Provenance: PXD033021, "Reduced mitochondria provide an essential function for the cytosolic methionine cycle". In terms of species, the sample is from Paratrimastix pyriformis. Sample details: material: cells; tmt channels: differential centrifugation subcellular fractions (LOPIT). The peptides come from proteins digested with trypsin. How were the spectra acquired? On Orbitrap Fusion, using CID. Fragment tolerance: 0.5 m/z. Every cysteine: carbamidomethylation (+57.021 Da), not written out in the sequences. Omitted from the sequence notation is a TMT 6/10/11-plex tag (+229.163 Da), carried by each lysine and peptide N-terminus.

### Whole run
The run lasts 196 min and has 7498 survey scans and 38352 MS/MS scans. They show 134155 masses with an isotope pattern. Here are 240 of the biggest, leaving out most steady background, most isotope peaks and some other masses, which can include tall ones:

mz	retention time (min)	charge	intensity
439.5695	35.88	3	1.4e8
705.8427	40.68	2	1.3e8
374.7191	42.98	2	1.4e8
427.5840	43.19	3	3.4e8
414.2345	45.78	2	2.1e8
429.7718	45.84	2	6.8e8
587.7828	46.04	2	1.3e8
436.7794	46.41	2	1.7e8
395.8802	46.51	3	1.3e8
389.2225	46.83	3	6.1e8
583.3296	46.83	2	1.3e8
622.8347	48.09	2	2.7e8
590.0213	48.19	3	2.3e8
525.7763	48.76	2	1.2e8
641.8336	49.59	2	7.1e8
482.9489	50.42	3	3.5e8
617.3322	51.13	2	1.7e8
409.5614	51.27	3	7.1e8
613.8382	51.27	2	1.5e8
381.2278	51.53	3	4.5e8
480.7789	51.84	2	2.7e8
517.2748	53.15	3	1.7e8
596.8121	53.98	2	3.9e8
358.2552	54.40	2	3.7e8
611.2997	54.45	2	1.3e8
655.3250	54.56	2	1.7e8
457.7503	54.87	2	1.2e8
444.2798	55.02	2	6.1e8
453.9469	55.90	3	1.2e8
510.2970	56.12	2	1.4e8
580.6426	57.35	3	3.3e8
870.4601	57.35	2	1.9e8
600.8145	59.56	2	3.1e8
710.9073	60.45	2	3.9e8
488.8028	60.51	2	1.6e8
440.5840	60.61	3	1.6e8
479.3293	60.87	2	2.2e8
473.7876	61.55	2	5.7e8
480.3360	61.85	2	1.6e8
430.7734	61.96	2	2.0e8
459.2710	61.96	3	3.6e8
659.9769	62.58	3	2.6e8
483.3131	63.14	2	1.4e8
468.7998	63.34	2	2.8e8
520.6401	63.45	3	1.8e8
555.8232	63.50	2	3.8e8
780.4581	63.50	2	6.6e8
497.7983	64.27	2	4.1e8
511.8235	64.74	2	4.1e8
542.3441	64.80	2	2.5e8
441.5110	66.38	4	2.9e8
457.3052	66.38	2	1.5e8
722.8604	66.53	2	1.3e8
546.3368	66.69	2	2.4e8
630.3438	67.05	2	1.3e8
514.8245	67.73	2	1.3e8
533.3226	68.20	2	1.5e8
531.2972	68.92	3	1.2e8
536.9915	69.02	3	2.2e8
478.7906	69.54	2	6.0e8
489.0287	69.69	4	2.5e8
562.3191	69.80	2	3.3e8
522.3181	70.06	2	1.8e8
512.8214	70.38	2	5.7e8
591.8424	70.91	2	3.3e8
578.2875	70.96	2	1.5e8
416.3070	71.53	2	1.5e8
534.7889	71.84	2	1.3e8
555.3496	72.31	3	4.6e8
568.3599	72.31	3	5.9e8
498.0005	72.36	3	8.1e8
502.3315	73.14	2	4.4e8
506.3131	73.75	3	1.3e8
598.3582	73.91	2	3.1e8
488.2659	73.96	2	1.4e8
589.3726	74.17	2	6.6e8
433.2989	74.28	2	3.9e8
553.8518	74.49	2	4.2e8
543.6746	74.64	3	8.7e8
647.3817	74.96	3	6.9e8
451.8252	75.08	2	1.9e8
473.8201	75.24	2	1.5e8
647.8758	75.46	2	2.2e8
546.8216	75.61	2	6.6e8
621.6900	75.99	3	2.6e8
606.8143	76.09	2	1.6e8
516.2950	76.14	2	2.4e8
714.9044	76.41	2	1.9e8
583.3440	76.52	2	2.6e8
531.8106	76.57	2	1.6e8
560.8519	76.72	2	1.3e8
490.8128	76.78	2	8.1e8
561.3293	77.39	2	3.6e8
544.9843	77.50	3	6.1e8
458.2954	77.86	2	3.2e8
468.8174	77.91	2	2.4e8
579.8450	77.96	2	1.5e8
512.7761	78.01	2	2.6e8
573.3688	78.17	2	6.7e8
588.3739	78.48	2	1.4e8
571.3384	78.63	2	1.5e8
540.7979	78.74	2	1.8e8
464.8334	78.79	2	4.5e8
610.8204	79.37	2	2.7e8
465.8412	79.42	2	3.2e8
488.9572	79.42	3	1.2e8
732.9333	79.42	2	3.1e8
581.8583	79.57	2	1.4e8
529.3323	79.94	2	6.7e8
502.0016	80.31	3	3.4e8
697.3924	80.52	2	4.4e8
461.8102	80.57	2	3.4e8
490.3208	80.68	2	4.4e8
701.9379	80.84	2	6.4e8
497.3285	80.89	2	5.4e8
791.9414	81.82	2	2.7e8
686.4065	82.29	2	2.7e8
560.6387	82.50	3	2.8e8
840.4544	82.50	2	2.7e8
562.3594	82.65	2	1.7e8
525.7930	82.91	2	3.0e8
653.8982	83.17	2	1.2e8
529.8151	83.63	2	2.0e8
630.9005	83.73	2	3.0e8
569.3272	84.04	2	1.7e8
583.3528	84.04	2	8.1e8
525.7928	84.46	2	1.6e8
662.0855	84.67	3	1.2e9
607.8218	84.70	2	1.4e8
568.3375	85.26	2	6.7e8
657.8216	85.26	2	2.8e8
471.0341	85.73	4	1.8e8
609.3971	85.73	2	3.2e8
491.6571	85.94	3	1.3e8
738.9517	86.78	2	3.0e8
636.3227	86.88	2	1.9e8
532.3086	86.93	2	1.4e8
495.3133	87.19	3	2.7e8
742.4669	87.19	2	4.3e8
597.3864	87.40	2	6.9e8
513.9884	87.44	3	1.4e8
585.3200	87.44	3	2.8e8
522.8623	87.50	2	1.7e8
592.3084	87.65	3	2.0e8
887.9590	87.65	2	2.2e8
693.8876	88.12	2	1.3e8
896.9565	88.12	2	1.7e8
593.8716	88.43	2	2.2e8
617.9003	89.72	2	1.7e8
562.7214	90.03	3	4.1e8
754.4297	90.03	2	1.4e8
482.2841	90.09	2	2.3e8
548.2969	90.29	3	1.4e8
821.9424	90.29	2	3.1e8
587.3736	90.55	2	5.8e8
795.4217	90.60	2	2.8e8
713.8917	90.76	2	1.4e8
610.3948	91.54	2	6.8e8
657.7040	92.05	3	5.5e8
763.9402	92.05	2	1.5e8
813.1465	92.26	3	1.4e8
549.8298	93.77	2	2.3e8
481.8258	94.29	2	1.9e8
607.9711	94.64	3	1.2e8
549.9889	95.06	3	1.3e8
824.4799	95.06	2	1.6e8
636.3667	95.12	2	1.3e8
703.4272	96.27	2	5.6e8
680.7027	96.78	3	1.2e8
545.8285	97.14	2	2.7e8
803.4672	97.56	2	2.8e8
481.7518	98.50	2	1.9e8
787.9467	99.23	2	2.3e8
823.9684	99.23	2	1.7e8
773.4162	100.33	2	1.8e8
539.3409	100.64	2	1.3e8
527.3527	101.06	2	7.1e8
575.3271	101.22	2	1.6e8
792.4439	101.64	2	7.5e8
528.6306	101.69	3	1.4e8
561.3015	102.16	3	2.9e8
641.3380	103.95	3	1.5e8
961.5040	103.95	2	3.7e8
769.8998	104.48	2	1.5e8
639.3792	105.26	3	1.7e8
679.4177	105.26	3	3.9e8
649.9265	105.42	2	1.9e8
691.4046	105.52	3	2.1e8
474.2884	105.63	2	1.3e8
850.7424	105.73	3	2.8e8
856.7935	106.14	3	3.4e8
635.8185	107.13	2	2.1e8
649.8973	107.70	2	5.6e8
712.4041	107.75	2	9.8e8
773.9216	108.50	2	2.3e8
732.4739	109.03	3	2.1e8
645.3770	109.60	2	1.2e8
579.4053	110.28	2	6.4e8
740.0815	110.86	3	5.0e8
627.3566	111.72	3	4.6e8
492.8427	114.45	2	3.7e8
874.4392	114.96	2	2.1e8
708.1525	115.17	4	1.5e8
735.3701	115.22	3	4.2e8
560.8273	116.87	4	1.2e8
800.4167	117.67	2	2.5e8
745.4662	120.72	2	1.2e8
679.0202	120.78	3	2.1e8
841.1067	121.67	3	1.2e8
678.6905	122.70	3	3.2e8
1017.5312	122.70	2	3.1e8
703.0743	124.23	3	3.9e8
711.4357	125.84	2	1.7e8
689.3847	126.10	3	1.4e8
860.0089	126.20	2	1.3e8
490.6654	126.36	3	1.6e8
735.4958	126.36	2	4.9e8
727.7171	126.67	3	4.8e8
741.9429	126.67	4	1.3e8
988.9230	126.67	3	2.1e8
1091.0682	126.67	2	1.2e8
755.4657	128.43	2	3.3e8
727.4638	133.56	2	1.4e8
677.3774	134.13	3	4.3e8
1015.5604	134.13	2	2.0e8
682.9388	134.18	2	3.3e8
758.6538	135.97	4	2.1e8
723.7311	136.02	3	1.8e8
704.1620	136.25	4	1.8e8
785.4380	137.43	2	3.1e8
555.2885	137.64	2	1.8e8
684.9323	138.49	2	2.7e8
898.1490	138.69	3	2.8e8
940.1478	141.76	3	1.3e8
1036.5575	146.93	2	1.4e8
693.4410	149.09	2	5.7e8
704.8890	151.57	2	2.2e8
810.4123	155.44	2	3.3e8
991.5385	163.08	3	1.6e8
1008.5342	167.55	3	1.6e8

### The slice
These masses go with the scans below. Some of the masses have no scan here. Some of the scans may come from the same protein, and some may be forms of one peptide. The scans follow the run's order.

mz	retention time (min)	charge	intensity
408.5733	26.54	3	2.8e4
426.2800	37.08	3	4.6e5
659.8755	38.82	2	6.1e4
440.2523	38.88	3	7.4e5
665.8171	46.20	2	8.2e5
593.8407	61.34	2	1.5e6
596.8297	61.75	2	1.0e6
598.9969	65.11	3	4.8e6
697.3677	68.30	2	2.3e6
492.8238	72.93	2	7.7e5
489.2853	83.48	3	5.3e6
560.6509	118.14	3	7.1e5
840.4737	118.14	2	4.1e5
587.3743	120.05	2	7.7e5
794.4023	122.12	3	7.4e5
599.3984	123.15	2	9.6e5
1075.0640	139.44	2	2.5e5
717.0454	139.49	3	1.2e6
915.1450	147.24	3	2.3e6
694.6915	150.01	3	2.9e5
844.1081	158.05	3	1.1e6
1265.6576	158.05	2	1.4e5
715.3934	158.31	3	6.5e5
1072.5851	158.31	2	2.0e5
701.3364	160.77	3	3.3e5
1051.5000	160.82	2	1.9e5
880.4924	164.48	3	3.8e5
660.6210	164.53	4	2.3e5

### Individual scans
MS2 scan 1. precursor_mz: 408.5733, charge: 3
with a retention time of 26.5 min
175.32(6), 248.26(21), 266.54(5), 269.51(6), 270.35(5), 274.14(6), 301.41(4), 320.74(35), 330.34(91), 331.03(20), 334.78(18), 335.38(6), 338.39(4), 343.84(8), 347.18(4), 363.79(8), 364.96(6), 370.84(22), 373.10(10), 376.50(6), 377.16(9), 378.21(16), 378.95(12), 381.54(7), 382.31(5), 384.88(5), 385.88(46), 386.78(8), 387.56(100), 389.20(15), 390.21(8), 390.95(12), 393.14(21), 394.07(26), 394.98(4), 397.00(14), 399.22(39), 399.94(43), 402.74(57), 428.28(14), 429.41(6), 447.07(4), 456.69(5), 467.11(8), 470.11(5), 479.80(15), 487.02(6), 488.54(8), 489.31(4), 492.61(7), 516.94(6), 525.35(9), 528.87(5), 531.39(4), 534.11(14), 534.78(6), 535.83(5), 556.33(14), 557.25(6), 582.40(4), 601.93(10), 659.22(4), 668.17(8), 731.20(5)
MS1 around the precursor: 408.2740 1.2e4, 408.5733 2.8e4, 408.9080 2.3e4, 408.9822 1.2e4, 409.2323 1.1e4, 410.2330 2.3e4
Peptide matches:
1) TSIHQGPVR (good, 95%)
Protein: U3 small nucleolar RNA-associated protein 21 (PAPYR_10225, A0ABQ8U6E8)
What each peak is: 274.14 y2, 331.03 b1, 334.78 b4^2+, 347.18 y6^2+, 399.22 b5^2+, 402.74 prec-H2O^3+, 428.28 y4, 525.35 b8^2+, 531.39 b3, 556.33 y5, 557.25 y5 13C, 668.17 b4

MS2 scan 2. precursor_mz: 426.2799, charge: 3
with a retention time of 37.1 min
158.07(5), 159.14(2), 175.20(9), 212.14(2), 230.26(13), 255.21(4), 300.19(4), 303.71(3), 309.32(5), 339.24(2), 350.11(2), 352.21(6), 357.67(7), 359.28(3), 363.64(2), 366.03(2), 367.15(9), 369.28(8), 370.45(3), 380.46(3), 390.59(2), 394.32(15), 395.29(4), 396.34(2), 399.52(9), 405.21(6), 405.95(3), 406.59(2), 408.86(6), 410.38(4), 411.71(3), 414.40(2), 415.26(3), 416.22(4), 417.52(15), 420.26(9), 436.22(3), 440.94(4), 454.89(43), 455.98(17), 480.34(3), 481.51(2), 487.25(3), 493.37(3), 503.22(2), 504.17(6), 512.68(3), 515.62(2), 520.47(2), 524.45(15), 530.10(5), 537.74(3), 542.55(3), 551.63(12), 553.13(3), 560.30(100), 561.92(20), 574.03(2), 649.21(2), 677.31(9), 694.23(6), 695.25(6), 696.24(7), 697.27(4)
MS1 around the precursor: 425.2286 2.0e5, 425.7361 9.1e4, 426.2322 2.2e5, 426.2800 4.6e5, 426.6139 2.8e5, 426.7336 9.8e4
Peptide matches:
1) HLAKPPR (firm, 99%)
Protein: Cation channel family protein (PAPYR_841, A0ABQ8UZM6)
What each peak is: 175.20 y1, 367.15 b1, 369.28 y3, 370.45 y3 13C, 399.52 y5^2+, 454.89 b4^2+, 480.34 b2, 551.63 b3 or b6^2+

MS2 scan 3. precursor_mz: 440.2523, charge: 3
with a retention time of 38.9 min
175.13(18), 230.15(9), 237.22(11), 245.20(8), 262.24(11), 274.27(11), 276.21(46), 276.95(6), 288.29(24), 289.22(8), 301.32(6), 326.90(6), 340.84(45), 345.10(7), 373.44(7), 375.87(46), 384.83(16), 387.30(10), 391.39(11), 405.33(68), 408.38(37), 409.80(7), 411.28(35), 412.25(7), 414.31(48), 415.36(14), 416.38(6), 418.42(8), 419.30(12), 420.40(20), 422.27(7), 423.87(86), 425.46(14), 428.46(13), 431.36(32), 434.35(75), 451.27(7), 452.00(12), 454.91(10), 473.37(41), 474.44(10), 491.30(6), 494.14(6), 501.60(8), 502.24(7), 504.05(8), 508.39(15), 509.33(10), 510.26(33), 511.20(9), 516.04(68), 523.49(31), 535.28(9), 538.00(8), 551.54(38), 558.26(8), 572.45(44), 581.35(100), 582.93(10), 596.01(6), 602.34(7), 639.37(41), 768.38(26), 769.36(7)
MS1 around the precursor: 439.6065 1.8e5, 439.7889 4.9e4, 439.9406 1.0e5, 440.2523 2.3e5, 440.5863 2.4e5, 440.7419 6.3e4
Peptide matches:
1) AIHEEVHVR (firm, 99%)
Protein: DNA replication licensing factor MCM2 (PAPYR_1114, A0ABQ8UVI4)
What each peak is: 175.13 y1, 274.27 y2, 276.21 b3^2+, 301.32 b1, 340.84 b4^2+, 384.83 y6^2+, 405.33 b5^2+, 411.28 y3, 412.25 y3 13C, 414.31 b2, 415.36 b2 13C, 434.35 prec-H2O^3+, 454.91 b6^2+, 510.26 y4 or y8^2+, 523.49 b7^2+, 639.37 y5, 768.38 y6, 769.36 y6 13C

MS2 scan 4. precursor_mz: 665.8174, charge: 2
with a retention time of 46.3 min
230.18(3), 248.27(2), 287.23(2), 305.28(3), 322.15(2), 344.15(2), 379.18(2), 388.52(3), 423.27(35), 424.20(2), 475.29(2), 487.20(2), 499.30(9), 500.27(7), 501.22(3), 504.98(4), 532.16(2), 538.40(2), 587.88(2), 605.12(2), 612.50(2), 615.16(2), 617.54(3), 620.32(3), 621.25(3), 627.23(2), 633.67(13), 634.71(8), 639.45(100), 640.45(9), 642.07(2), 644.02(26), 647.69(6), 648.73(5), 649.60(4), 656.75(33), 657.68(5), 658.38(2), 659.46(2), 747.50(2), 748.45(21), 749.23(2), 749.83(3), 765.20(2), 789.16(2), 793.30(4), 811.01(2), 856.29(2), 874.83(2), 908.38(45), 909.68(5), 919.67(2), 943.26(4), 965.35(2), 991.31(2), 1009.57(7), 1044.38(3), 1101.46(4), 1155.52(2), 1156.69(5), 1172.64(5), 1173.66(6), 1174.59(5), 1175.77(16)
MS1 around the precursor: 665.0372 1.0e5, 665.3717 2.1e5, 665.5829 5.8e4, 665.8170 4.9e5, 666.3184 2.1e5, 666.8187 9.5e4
Peptide matches:
1) GTSGTCDTFR (firm, 99%)
Protein: Oxidation resistance protein 1 (PAPYR_1386, A0ABQ8UXA4)
What each peak is: 305.28 y2-NH3, 322.15 y2, 423.27 y3, 424.20 y3 13C, 633.67 b5, 656.75 prec-H2O^2+, 793.30 b6, 908.38 b7, 1009.57 b8, 1044.38 y9, 1156.69 b9

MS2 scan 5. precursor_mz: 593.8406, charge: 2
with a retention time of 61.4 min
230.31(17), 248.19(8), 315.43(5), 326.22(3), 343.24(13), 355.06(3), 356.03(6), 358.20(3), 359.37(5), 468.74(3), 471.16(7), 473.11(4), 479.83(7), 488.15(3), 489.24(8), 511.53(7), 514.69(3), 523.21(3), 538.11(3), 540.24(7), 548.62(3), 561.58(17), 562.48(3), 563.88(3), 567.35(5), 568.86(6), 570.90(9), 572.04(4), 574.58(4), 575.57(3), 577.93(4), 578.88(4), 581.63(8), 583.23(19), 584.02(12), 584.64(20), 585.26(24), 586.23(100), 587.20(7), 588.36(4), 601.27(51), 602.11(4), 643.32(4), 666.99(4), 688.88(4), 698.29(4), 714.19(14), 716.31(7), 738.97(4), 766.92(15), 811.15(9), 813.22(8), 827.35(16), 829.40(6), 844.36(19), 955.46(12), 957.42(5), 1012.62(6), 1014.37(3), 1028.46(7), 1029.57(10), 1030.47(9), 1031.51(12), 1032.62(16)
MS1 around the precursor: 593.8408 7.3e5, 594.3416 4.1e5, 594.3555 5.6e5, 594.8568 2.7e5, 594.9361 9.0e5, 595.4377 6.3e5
Peptide matches:
1) LQDQLQGR (firm, 98%)
Protein: a variant or close relative of Cation channel family protein (PAPYR_841, A0ABQ8UZM6)
What each peak is: 343.24 b1, 471.16 b2, 583.23 y5-H2O, 584.64 prec-H2O^2+, 586.23 b3, 587.20 b3 13C, 601.27 y5, 602.11 y5 13C, 698.29 y6-H2O, 714.19 b4, 716.31 y6, 827.35 b5 or y7-NH3, 844.36 y7, 955.46 b6, 1012.62 b7

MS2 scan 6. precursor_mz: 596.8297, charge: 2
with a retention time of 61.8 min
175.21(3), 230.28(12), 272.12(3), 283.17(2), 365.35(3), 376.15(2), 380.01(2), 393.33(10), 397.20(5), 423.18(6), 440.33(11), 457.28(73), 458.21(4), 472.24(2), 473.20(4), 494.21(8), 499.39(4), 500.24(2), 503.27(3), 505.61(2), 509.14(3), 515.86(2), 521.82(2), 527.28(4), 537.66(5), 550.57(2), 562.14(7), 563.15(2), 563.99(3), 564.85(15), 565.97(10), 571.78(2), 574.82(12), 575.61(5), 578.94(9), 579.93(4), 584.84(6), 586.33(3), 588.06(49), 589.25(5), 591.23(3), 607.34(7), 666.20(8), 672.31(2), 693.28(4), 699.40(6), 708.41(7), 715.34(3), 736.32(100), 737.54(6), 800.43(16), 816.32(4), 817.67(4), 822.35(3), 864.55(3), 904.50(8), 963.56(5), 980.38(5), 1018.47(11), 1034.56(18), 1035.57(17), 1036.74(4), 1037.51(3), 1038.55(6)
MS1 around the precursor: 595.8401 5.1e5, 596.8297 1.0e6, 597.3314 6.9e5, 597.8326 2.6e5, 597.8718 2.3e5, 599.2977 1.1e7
Peptide matches:
1) YTLEPANR (firm, 99%)
Protein: Cation channel family protein (PAPYR_841, A0ABQ8UZM6)
What each peak is: 175.21 y1, 272.12 y2-NH3, 393.33 b1, 457.28 y4, 458.21 y4 13C, 494.21 b2, 586.33 y5, 588.06 prec-H2O^2+, 607.34 b3, 699.40 y6, 708.41 a4, 736.32 b4, 800.43 y7, 904.50 b6, 1018.47 b7

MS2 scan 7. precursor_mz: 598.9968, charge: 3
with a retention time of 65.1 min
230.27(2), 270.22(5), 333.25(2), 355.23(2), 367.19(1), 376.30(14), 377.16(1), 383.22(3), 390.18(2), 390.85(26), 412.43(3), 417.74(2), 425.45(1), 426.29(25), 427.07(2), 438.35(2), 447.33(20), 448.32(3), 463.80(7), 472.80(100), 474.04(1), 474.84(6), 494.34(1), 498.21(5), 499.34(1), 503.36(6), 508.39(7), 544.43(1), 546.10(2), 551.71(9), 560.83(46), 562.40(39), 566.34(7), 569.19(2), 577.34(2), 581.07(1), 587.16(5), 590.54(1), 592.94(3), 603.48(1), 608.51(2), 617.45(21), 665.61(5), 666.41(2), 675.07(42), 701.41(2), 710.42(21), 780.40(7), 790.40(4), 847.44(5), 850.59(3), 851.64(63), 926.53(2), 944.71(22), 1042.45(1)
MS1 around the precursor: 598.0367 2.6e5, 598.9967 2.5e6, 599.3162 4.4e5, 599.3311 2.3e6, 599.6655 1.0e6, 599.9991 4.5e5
Peptide matches:
1) HAINDAPGDLDAK (firm, 99%)
Protein: Thiol-disulfide oxidoreductase ResA (PAPYR_333, A0ABQ8UVF7)
What each peak is: 333.25 b4^2+, 376.30 y1, 377.16 y1 13C, 390.85 b5^2+, 426.29 b6^2+, 447.33 y2, 448.32 y2 13C, 463.80 y7-H2O^2+, 472.80 y7^2+, 474.84 b7^2+, 503.36 b8^2+, 508.39 y8^2+, 560.83 b9^2+, 562.40 y3, 617.45 b10^2+, 665.61 b4, 666.41 b4 13C, 675.07 b11^2+, 701.41 b12-H2O^2+, 710.42 b12^2+, 780.40 b5, 790.40 y5, 847.44 y6, 851.64 b6, 944.71 y7

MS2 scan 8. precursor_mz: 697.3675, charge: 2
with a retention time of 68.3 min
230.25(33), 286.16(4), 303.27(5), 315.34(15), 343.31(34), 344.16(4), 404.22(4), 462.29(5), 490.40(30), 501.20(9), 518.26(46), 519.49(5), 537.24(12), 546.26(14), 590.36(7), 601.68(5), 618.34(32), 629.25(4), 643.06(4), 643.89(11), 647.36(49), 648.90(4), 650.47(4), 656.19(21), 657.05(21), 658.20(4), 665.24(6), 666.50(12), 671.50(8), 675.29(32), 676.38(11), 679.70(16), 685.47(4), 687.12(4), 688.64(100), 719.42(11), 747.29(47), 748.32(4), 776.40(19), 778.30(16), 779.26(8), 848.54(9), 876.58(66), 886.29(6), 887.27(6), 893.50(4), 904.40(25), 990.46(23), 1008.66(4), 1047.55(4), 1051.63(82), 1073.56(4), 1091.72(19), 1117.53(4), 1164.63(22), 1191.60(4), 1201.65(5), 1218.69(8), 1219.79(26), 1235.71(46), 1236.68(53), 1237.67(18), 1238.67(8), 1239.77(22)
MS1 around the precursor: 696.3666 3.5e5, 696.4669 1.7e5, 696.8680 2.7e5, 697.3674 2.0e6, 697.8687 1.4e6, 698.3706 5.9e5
Peptide matches:
1) LFQEENTQR (firm, 99%)
Protein: Cation channel family protein (PAPYR_841, A0ABQ8UZM6)
What each peak is: 286.16 y2-NH3, 303.27 y2, 315.34 a1, 343.31 b1, 404.22 y3, 462.29 a2, 490.40 b2, 501.20 y4-NH3, 518.26 y4, 590.36 a3, 618.34 b3, 629.25 y5-H2O, 647.36 y5, 688.64 prec-H2O^2+, 719.42 a4, 747.29 b4, 748.32 b4 13C, 776.40 y6, 848.54 a5, 876.58 b5, 904.40 y7, 990.46 b6, 1051.63 y8, 1073.56 b7-H2O, 1091.72 b7, 1191.60 a8, 1201.65 b8-H2O, 1219.79 b8

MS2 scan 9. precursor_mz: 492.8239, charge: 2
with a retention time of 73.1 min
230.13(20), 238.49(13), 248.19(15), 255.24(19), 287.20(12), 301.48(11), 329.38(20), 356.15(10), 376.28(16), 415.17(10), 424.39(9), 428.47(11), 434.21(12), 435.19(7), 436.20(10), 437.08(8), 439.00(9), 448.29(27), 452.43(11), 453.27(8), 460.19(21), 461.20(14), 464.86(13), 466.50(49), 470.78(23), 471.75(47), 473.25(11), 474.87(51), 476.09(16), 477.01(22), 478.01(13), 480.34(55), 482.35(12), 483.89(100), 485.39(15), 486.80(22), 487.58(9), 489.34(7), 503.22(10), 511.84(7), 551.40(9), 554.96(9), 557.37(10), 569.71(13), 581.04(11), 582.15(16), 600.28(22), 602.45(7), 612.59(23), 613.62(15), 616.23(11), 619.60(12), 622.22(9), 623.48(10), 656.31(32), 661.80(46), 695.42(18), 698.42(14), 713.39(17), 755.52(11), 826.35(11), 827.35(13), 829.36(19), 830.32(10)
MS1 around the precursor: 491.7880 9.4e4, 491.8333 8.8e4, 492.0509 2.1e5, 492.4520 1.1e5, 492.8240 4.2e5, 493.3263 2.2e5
Peptide matches:
1) VVATLPR (fair, 70%)
Protein: Cation channel family protein (PAPYR_841, A0ABQ8UZM6), if the peptide is right
What each peak is: 483.89 prec-H2O^2+, 557.37 y5, 600.28 b4, 656.31 y6, 695.42 b5-H2O, 713.39 b5

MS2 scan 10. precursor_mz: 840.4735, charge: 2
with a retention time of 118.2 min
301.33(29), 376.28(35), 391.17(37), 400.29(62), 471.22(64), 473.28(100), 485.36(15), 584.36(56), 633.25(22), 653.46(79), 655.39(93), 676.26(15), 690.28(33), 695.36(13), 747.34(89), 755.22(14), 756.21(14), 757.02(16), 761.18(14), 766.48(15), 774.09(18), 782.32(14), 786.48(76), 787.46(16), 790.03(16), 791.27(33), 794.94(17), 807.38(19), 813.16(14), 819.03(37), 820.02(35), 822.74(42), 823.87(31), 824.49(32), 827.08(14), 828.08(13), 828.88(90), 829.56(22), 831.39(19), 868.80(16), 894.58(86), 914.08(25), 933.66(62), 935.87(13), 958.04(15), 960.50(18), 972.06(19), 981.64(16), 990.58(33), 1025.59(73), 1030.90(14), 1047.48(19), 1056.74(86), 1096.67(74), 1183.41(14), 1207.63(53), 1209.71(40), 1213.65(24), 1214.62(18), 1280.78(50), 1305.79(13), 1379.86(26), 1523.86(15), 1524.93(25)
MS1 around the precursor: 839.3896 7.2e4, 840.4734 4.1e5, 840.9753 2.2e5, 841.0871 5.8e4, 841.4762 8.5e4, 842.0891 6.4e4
Peptide matches:
1) AVALAMFGGCPK (firm, 99%)
Protein: DNA replication licensing factor MCM2 (PAPYR_1114, A0ABQ8UVI4)
What each peak is: 301.33 b1, 376.28 y1, 400.29 b2, 471.22 b3, 473.28 y2, 584.36 b4, 633.25 y3, 655.39 b5, 690.28 y4, 747.34 y5, 786.48 b6, 787.46 b6 13C, 831.39 prec-H2O^2+, 894.58 y6, 933.66 b7, 990.58 b8, 1025.59 y7, 1047.48 b9, 1096.67 y8, 1207.63 b10, 1209.71 y9, 1280.78 y10, 1379.86 y11

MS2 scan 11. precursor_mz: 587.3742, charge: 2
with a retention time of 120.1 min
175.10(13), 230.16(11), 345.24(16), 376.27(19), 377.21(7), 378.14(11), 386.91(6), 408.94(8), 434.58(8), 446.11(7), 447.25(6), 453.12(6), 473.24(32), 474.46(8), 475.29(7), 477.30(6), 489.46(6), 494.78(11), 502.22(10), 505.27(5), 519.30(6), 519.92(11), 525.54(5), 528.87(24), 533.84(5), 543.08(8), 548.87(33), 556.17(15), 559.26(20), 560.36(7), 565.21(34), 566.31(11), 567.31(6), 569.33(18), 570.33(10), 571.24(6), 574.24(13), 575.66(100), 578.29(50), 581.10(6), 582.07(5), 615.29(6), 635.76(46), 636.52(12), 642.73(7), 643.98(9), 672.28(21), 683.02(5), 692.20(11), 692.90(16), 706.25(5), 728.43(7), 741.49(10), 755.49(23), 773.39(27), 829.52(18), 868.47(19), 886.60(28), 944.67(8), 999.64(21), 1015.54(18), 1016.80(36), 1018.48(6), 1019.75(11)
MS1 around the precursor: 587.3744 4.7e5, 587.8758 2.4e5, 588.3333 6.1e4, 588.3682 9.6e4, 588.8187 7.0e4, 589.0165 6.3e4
Peptide matches:
1) DTLLTILR (firm, 99%)
Protein: Cation channel family protein (PAPYR_841, A0ABQ8UZM6)
What each peak is: 175.10 y1, 345.24 b1, 446.11 b2, 502.22 y4, 559.26 b3, 560.36 b3 13C, 578.29 prec-H2O^2+, 615.29 y5, 672.28 b4, 728.43 y6, 755.49 b5-H2O, 773.39 b5, 829.52 y7, 868.47 b6-H2O, 886.60 b6, 999.64 b7

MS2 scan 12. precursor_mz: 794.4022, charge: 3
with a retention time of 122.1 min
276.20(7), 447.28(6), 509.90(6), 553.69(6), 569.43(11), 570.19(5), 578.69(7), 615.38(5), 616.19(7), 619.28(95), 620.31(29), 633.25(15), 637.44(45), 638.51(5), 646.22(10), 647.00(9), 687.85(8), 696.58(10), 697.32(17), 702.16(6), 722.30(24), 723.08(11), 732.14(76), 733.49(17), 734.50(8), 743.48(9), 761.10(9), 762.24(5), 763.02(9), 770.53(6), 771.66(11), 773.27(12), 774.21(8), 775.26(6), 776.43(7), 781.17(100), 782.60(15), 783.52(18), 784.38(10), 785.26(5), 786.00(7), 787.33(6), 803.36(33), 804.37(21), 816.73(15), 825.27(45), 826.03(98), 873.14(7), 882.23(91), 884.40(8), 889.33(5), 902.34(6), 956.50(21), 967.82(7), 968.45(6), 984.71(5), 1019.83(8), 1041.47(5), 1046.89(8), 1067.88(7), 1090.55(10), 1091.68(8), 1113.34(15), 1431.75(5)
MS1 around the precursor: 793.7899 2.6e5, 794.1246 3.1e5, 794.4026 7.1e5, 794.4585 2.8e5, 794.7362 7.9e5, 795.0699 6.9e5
Peptide matches:
1) MAQLSEESSVTSVALPMDTR (good, 90%)
Protein: U3 small nucleolar RNA-associated protein 21 (PAPYR_10225, A0ABQ8U6E8)
What each peak is: 276.20 y2, 619.28 y5, 620.31 y5 13C, 637.44 b10-H2O^2+, 646.22 b10^2+, 687.85 b11-H2O^2+, 697.32 b11^2+, 732.14 y6, 743.48 b5-NH3, 781.17 b13-H2O^2+, 803.36 y7, 804.37 y7 13C, 825.27 b14^2+, 873.14 b15-H2O^2+, 882.23 b15^2+, 884.40 y8-H2O, 889.33 b6, 1090.55 y10, 1091.68 y10 13C

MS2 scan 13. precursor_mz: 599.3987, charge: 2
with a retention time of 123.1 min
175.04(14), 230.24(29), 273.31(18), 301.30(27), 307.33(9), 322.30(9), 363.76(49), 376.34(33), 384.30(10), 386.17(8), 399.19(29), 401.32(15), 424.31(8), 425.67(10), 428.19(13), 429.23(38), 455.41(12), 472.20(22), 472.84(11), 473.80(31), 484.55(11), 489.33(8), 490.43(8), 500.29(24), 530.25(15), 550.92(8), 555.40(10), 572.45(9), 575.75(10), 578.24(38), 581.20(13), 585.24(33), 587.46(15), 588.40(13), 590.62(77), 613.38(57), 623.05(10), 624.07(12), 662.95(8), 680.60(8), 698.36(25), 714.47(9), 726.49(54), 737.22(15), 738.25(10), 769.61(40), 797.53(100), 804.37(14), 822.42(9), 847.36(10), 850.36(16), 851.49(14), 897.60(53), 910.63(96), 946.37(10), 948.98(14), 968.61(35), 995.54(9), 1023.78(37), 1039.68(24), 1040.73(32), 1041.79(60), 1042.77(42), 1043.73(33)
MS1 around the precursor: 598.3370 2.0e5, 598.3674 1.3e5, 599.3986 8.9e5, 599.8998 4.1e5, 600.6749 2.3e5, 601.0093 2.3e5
Peptide matches:
1) AQALIALIR (firm, 99%)
Protein: F-actin-capping protein subunit alpha (PAPYR_4139, A0ABQ8UKL0)
What each peak is: 175.04 y1, 273.31 a1, 301.30 b1, 384.30 y3-NH3, 401.32 y3 or a2, 429.23 b2, 472.20 y4 or a3, 500.29 b3, 585.24 y5, 590.62 prec-H2O^2+, 613.38 b4, 726.49 b5, 769.61 y7, 797.53 b6, 897.60 y8, 910.63 b7, 1023.78 b8

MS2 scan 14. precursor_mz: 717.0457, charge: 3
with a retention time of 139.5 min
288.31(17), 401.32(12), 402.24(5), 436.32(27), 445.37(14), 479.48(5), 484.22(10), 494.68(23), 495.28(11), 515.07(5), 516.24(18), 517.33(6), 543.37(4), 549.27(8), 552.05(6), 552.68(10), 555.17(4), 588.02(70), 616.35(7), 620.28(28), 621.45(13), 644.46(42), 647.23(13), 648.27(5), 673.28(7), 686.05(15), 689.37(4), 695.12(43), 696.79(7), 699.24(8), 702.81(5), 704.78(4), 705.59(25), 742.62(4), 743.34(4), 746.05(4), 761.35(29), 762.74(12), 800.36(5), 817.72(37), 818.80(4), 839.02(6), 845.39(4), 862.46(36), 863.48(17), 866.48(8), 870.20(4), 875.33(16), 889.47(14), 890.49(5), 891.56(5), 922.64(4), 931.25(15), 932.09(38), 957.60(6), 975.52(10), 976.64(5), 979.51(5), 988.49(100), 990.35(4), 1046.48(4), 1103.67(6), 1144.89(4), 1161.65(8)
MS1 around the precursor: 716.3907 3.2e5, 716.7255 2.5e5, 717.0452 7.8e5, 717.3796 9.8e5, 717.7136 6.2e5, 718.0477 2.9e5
Peptide matches:
1) STMAPTAVDALTNMDLIR (firm, 99%)
Protein: U3 small nucleolar RNA-associated protein 21 (PAPYR_10225, A0ABQ8U6E8)
What each peak is: 288.31 y2, 401.32 y3, 445.37 b7^2+, 516.24 y4, 517.33 y4 13C, 543.37 b9-H2O^2+, 549.27 b3, 552.68 b9^2+, 588.02 b10^2+, 620.28 b4, 621.45 b4 13C, 644.46 b11^2+, 647.23 y5, 648.27 y5 13C, 686.05 b12-H2O^2+, 689.37 a5, 695.12 b12^2+, 699.24 b5-H2O, 761.35 y6, 800.36 b6-H2O, 817.72 b14^2+, 845.39 y7-NH3, 862.46 y7, 863.48 y7 13C, 875.33 b15^2+, 889.47 b7, 890.49 b7 13C, 931.25 b16^2+, 975.52 y8, 976.64 y8 13C, 988.49 b8, 1046.48 y9, 1103.67 b9, 1161.65 y10

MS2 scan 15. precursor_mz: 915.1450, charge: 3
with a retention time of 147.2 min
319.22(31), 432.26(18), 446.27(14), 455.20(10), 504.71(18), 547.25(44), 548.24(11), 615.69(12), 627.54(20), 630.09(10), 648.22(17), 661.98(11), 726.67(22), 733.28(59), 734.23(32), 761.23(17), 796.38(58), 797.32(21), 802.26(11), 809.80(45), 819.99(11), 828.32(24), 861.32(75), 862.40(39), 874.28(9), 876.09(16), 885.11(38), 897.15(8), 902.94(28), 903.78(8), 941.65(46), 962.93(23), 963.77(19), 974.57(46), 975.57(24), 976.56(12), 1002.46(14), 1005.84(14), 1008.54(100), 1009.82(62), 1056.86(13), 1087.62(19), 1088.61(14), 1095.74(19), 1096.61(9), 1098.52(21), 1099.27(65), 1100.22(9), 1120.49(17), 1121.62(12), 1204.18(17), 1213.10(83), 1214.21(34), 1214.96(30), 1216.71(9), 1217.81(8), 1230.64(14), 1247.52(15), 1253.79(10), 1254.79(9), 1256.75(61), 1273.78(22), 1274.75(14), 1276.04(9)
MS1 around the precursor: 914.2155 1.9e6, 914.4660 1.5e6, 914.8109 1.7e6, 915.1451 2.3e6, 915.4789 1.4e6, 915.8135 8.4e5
Peptide matches:
1) TDGPPVLVSGTSEGELLQWDLSGR with an M+1 precursor (firm, 99%)
Protein: U3 small nucleolar RNA-associated protein 21 (PAPYR_10225, A0ABQ8U6E8)
What each peak is: 319.22 y3, 432.26 y4, 446.27 b2, 547.25 y5, 548.24 y5 13C, 661.98 b12-H2O^2+, 733.28 y6, 734.23 y6 13C, 796.38 b6 or y14^2+, 828.32 b15^2+, 861.32 y7, 862.40 y7 13C, 876.09 b16-H2O^2+, 885.11 b16^2+, 941.65 b17^2+, 974.57 y8, 975.57 y8 13C, 1005.84 b18^2+, 1008.54 b8, 1087.62 y9, 1088.61 y9 13C, 1095.74 b9, 1096.61 b9 13C, 1098.52 b19^2+, 1120.49 y21^2+, 1213.10 b21^2+, 1216.71 y10, 1217.81 y10 13C, 1253.79 b11, 1254.79 b11 13C, 1273.78 y11, 1274.75 y11 13C

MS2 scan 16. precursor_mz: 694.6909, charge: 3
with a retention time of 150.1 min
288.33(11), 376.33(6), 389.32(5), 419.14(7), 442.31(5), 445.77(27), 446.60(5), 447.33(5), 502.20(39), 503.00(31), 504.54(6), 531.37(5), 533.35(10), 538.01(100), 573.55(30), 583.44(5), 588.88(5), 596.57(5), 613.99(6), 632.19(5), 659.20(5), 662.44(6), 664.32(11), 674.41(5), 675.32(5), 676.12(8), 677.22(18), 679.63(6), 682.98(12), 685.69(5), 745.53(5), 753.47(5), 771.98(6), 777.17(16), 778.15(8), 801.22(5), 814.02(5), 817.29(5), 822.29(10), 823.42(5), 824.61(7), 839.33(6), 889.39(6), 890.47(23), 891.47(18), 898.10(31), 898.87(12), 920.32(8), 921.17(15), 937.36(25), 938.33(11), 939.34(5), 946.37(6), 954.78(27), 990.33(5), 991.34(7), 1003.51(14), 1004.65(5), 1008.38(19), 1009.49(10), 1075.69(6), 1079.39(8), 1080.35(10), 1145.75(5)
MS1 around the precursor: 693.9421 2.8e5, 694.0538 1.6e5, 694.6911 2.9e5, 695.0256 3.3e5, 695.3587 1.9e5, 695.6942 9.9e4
Peptide matches:
1) TFGELLLAADECNMLR (firm, 99%)
Protein: U3 small nucleolar RNA-associated protein 21 (PAPYR_10225, A0ABQ8U6E8)
What each peak is: 288.33 y2, 419.14 y3, 445.77 b6^2+, 502.20 b7^2+, 533.35 y4, 538.01 b8^2+, 573.55 b9^2+, 664.32 b4, 675.32 y5-H2O, 822.29 y6, 890.47 b6, 898.10 b14^2+, 920.32 y7-NH3, 937.36 y7, 938.33 y7 13C, 954.78 b15^2+, 990.33 y8-H2O, 991.34 y8-NH3, 1003.51 b7, 1004.65 b7 13C, 1008.38 y8, 1009.49 y8 13C, 1079.39 y9, 1145.75 b9

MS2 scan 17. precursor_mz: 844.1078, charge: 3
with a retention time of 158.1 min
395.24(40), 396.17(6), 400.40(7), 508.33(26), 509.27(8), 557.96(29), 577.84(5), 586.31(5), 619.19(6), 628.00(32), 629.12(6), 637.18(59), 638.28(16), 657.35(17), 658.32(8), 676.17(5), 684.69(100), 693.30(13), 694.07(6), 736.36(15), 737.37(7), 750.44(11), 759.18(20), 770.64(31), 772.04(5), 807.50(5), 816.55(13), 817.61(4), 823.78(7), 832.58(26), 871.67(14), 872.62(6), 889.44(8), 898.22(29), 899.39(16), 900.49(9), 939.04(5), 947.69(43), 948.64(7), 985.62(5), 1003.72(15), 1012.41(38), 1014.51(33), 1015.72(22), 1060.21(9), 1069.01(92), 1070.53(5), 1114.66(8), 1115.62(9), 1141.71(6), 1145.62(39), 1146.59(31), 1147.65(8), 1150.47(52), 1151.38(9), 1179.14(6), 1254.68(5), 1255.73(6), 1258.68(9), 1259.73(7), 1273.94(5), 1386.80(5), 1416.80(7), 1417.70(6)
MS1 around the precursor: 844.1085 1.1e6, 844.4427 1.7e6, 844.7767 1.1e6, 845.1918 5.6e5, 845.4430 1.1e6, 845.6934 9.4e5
Peptide matches:
1) AVSGLLTNEGTLMDYVEIYGR (firm, 99%)
Protein: Alcohol dehydrogenase (PAPYR_3898, A0ABQ8UKW2)
What each peak is: 395.24 y3, 396.17 y3 13C, 400.40 b2, 508.33 y4, 509.27 y4 13C, 557.96 b9^2+, 586.31 b10^2+, 628.00 b11-H2O^2+, 637.18 b11^2+ or y5, 657.35 b5, 658.32 b5 13C, 684.69 b12-H2O^2+, 693.30 b12^2+, 736.36 y6, 737.37 y6 13C, 759.18 b13^2+, 770.64 b6, 807.50 b14-H2O^2+, 816.55 b14^2+, 871.67 b7, 872.62 b7 13C, 898.22 b15^2+, 947.69 b16^2+, 985.62 b8, 1012.41 b17^2+, 1014.51 y8, 1069.01 b18^2+, 1114.66 b9, 1115.62 y20^2+, 1145.62 y9, 1146.59 y9 13C, 1150.47 b19^2+, 1254.68 b11-H2O, 1255.73 b11-NH3, 1258.68 y10, 1259.73 y10 13C, 1416.80 y12, 1417.70 y12 13C

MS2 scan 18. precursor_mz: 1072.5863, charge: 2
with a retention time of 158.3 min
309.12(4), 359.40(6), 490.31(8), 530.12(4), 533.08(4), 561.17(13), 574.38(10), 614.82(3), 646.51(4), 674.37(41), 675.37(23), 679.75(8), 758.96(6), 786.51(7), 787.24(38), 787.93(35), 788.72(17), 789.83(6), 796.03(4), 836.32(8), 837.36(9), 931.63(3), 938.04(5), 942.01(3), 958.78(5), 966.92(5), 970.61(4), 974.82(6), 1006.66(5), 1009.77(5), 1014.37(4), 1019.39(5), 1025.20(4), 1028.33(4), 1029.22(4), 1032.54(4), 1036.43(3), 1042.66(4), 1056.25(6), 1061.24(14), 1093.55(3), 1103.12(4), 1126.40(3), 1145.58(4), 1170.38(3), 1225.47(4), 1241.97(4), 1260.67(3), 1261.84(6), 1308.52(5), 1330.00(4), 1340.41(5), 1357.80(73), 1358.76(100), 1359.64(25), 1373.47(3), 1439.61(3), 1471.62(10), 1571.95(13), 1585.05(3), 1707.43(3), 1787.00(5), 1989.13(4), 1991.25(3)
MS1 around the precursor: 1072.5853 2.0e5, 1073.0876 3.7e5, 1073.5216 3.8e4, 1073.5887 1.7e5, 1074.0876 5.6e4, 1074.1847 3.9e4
Peptide matches:
1) EMALLPPIVDFDQASIR (firm, 99%)
Protein: U3 small nucleolar RNA-associated protein 21 (PAPYR_10225, A0ABQ8U6E8)
What each peak is: 359.40 b1, 490.31 b2, 561.17 b3, 574.38 y5, 646.51 a4, 674.37 b4, 675.37 b4 13C, 787.24 b5, 836.32 y7, 1032.54 y9-H2O, 1145.58 y10-H2O, 1260.67 y11, 1357.80 y12

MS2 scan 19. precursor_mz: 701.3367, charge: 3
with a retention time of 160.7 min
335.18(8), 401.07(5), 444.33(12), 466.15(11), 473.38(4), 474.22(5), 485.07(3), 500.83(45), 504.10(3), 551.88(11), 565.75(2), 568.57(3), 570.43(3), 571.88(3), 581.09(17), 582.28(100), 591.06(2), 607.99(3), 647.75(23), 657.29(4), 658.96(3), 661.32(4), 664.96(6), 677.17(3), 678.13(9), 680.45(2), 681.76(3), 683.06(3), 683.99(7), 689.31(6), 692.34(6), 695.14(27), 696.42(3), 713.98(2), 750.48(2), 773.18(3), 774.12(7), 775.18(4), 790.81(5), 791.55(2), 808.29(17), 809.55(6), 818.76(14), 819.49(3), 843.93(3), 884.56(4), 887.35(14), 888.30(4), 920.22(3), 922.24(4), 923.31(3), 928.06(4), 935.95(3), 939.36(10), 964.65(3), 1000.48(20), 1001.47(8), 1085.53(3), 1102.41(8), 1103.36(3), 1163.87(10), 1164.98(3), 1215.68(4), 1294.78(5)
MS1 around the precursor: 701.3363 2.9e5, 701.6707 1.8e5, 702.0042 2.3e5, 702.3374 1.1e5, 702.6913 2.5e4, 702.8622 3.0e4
Peptide matches:
1) DSNDLLLYMLNDMCR (firm, 99%)
Protein: DNA replication licensing factor MCM2 (PAPYR_1114, A0ABQ8UVI4)
What each peak is: 335.18 y2, 444.33 b6^2+, 466.15 y3, 500.83 b7^2+, 551.88 y8^2+, 581.09 y4, 582.28 b8^2+, 647.75 b9^2+, 661.32 b4, 664.96 y10^2+, 677.17 y5-H2O, 678.13 y5-NH3, 695.14 y5, 808.29 y6, 818.76 b12^2+, 884.56 b13^2+, 887.35 b6, 888.30 b6 13C, 939.36 y7, 1000.48 b7, 1001.47 b7 13C, 1102.41 y8, 1103.36 y8 13C, 1215.68 y9, 1294.78 b9

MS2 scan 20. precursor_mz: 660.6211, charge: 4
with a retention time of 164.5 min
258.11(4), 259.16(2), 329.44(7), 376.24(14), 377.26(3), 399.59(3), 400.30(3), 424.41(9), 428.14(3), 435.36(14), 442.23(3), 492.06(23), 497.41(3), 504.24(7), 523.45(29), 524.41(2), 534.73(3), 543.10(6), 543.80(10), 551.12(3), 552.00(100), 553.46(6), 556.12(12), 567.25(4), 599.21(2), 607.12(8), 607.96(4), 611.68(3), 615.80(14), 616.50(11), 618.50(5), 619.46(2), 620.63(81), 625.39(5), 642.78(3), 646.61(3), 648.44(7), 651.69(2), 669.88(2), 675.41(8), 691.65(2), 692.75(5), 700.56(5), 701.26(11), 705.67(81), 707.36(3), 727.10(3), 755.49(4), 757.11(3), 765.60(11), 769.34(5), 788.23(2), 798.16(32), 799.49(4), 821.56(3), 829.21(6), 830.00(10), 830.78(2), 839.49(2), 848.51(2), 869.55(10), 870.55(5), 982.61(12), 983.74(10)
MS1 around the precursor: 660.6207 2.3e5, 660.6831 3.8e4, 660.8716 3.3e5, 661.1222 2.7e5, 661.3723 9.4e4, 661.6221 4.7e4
Peptide matches:
1) IGGVIEAIQEAVQGPCLGNQK (firm, 99%)
Protein: Cation channel family protein (PAPYR_841, A0ABQ8UZM6)
What each peak is: 376.24 y1, 377.26 y1 13C, 400.30 b2, 435.36 b7^2+, 492.06 b8^2+, 504.24 y2, 523.45 y7^2+, 552.00 y8^2+, 556.12 b4 or b9^2+, 615.80 y9^2+, 620.63 b10^2+, 675.41 y4, 701.26 y11^2+, 705.67 b12^2+, 765.60 y12^2+, 798.16 b14^2+, 869.55 b7, 870.55 b7 13C, 982.61 b8

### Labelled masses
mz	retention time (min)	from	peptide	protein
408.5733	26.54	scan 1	TSIHQGPVR	U3 small nucleolar RNA-associated protein 21 (A0ABQ8U6E8)
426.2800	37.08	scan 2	HLAKPPR	Cation channel family protein (A0ABQ8UZM6)
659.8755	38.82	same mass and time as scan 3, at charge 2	AIHEEVHVR	DNA replication licensing factor MCM2 (A0ABQ8UVI4)
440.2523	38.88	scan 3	AIHEEVHVR	DNA replication licensing factor MCM2 (A0ABQ8UVI4)
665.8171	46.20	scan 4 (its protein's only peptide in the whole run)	GTSGTCDTFR	Oxidation resistance protein 1 (A0ABQ8UXA4) (rests on one peptide)
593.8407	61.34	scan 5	LQDQLQGR	a variant or close relative of Cation channel family protein (A0ABQ8UZM6)
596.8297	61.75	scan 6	YTLEPANR	Cation channel family protein (A0ABQ8UZM6)
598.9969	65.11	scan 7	HAINDAPGDLDAK	Thiol-disulfide oxidoreductase ResA (A0ABQ8UVF7)
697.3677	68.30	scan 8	LFQEENTQR	Cation channel family protein (A0ABQ8UZM6)
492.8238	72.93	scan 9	VVATLPR (uncertain)	Cation channel family protein (A0ABQ8UZM6), if the peptide is right
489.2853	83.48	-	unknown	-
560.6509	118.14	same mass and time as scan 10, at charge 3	AVALAMFGGCPK	DNA replication licensing factor MCM2 (A0ABQ8UVI4)
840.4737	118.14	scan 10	AVALAMFGGCPK	DNA replication licensing factor MCM2 (A0ABQ8UVI4)
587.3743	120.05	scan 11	DTLLTILR	Cation channel family protein (A0ABQ8UZM6)
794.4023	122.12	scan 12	MAQLSEESSVTSVALPMDTR	U3 small nucleolar RNA-associated protein 21 (A0ABQ8U6E8)
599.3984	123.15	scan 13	AQALIALIR	F-actin-capping protein subunit alpha (A0ABQ8UKL0)
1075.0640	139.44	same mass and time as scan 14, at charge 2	STMAPTAVDALTNMDLIR	U3 small nucleolar RNA-associated protein 21 (A0ABQ8U6E8)
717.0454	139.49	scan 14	STMAPTAVDALTNMDLIR	U3 small nucleolar RNA-associated protein 21 (A0ABQ8U6E8)
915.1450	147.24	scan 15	TDGPPVLVSGTSEGELLQWDLSGR with an M+1 precursor	U3 small nucleolar RNA-associated protein 21 (A0ABQ8U6E8)
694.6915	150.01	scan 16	TFGELLLAADECNMLR	U3 small nucleolar RNA-associated protein 21 (A0ABQ8U6E8)
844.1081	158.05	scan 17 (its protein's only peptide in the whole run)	AVSGLLTNEGTLMDYVEIYGR	Alcohol dehydrogenase (A0ABQ8UKW2) (rests on one peptide)
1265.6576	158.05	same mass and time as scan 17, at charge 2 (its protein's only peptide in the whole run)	AVSGLLTNEGTLMDYVEIYGR	Alcohol dehydrogenase (A0ABQ8UKW2) (rests on one peptide)
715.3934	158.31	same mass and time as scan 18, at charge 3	EMALLPPIVDFDQASIR	U3 small nucleolar RNA-associated protein 21 (A0ABQ8U6E8)
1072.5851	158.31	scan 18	EMALLPPIVDFDQASIR	U3 small nucleolar RNA-associated protein 21 (A0ABQ8U6E8)
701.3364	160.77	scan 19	DSNDLLLYMLNDMCR	DNA replication licensing factor MCM2 (A0ABQ8UVI4)
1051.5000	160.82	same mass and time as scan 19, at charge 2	DSNDLLLYMLNDMCR	DNA replication licensing factor MCM2 (A0ABQ8UVI4)
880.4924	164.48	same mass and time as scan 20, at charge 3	IGGVIEAIQEAVQGPCLGNQK	Cation channel family protein (A0ABQ8UZM6)
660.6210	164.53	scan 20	IGGVIEAIQEAVQGPCLGNQK	Cation channel family protein (A0ABQ8UZM6)

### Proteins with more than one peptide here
- Scans 1, 12, 14, 15, 16 and 18: 6 peptides of U3 small nucleolar RNA-associated protein 21 (PAPYR_10225, A0ABQ8U6E8). These scans cover residues 318-337, 734-749, 862-885, 891-899, 1020-1036 and 1372-1389 of its 1591 residues.
- Scans 2, 5, 6, 8, 11 and 20: 6 peptides of Cation channel family protein (PAPYR_841, A0ABQ8UZM6) or of its close relatives. Scan 9 may belong here too.
- Scans 3, 10 and 19: 3 peptides of DNA replication licensing factor MCM2 (PAPYR_1114, A0ABQ8UVI4). These scans cover residues 993-1001, 1282-1293 and 1714-1728 of its 1830 residues.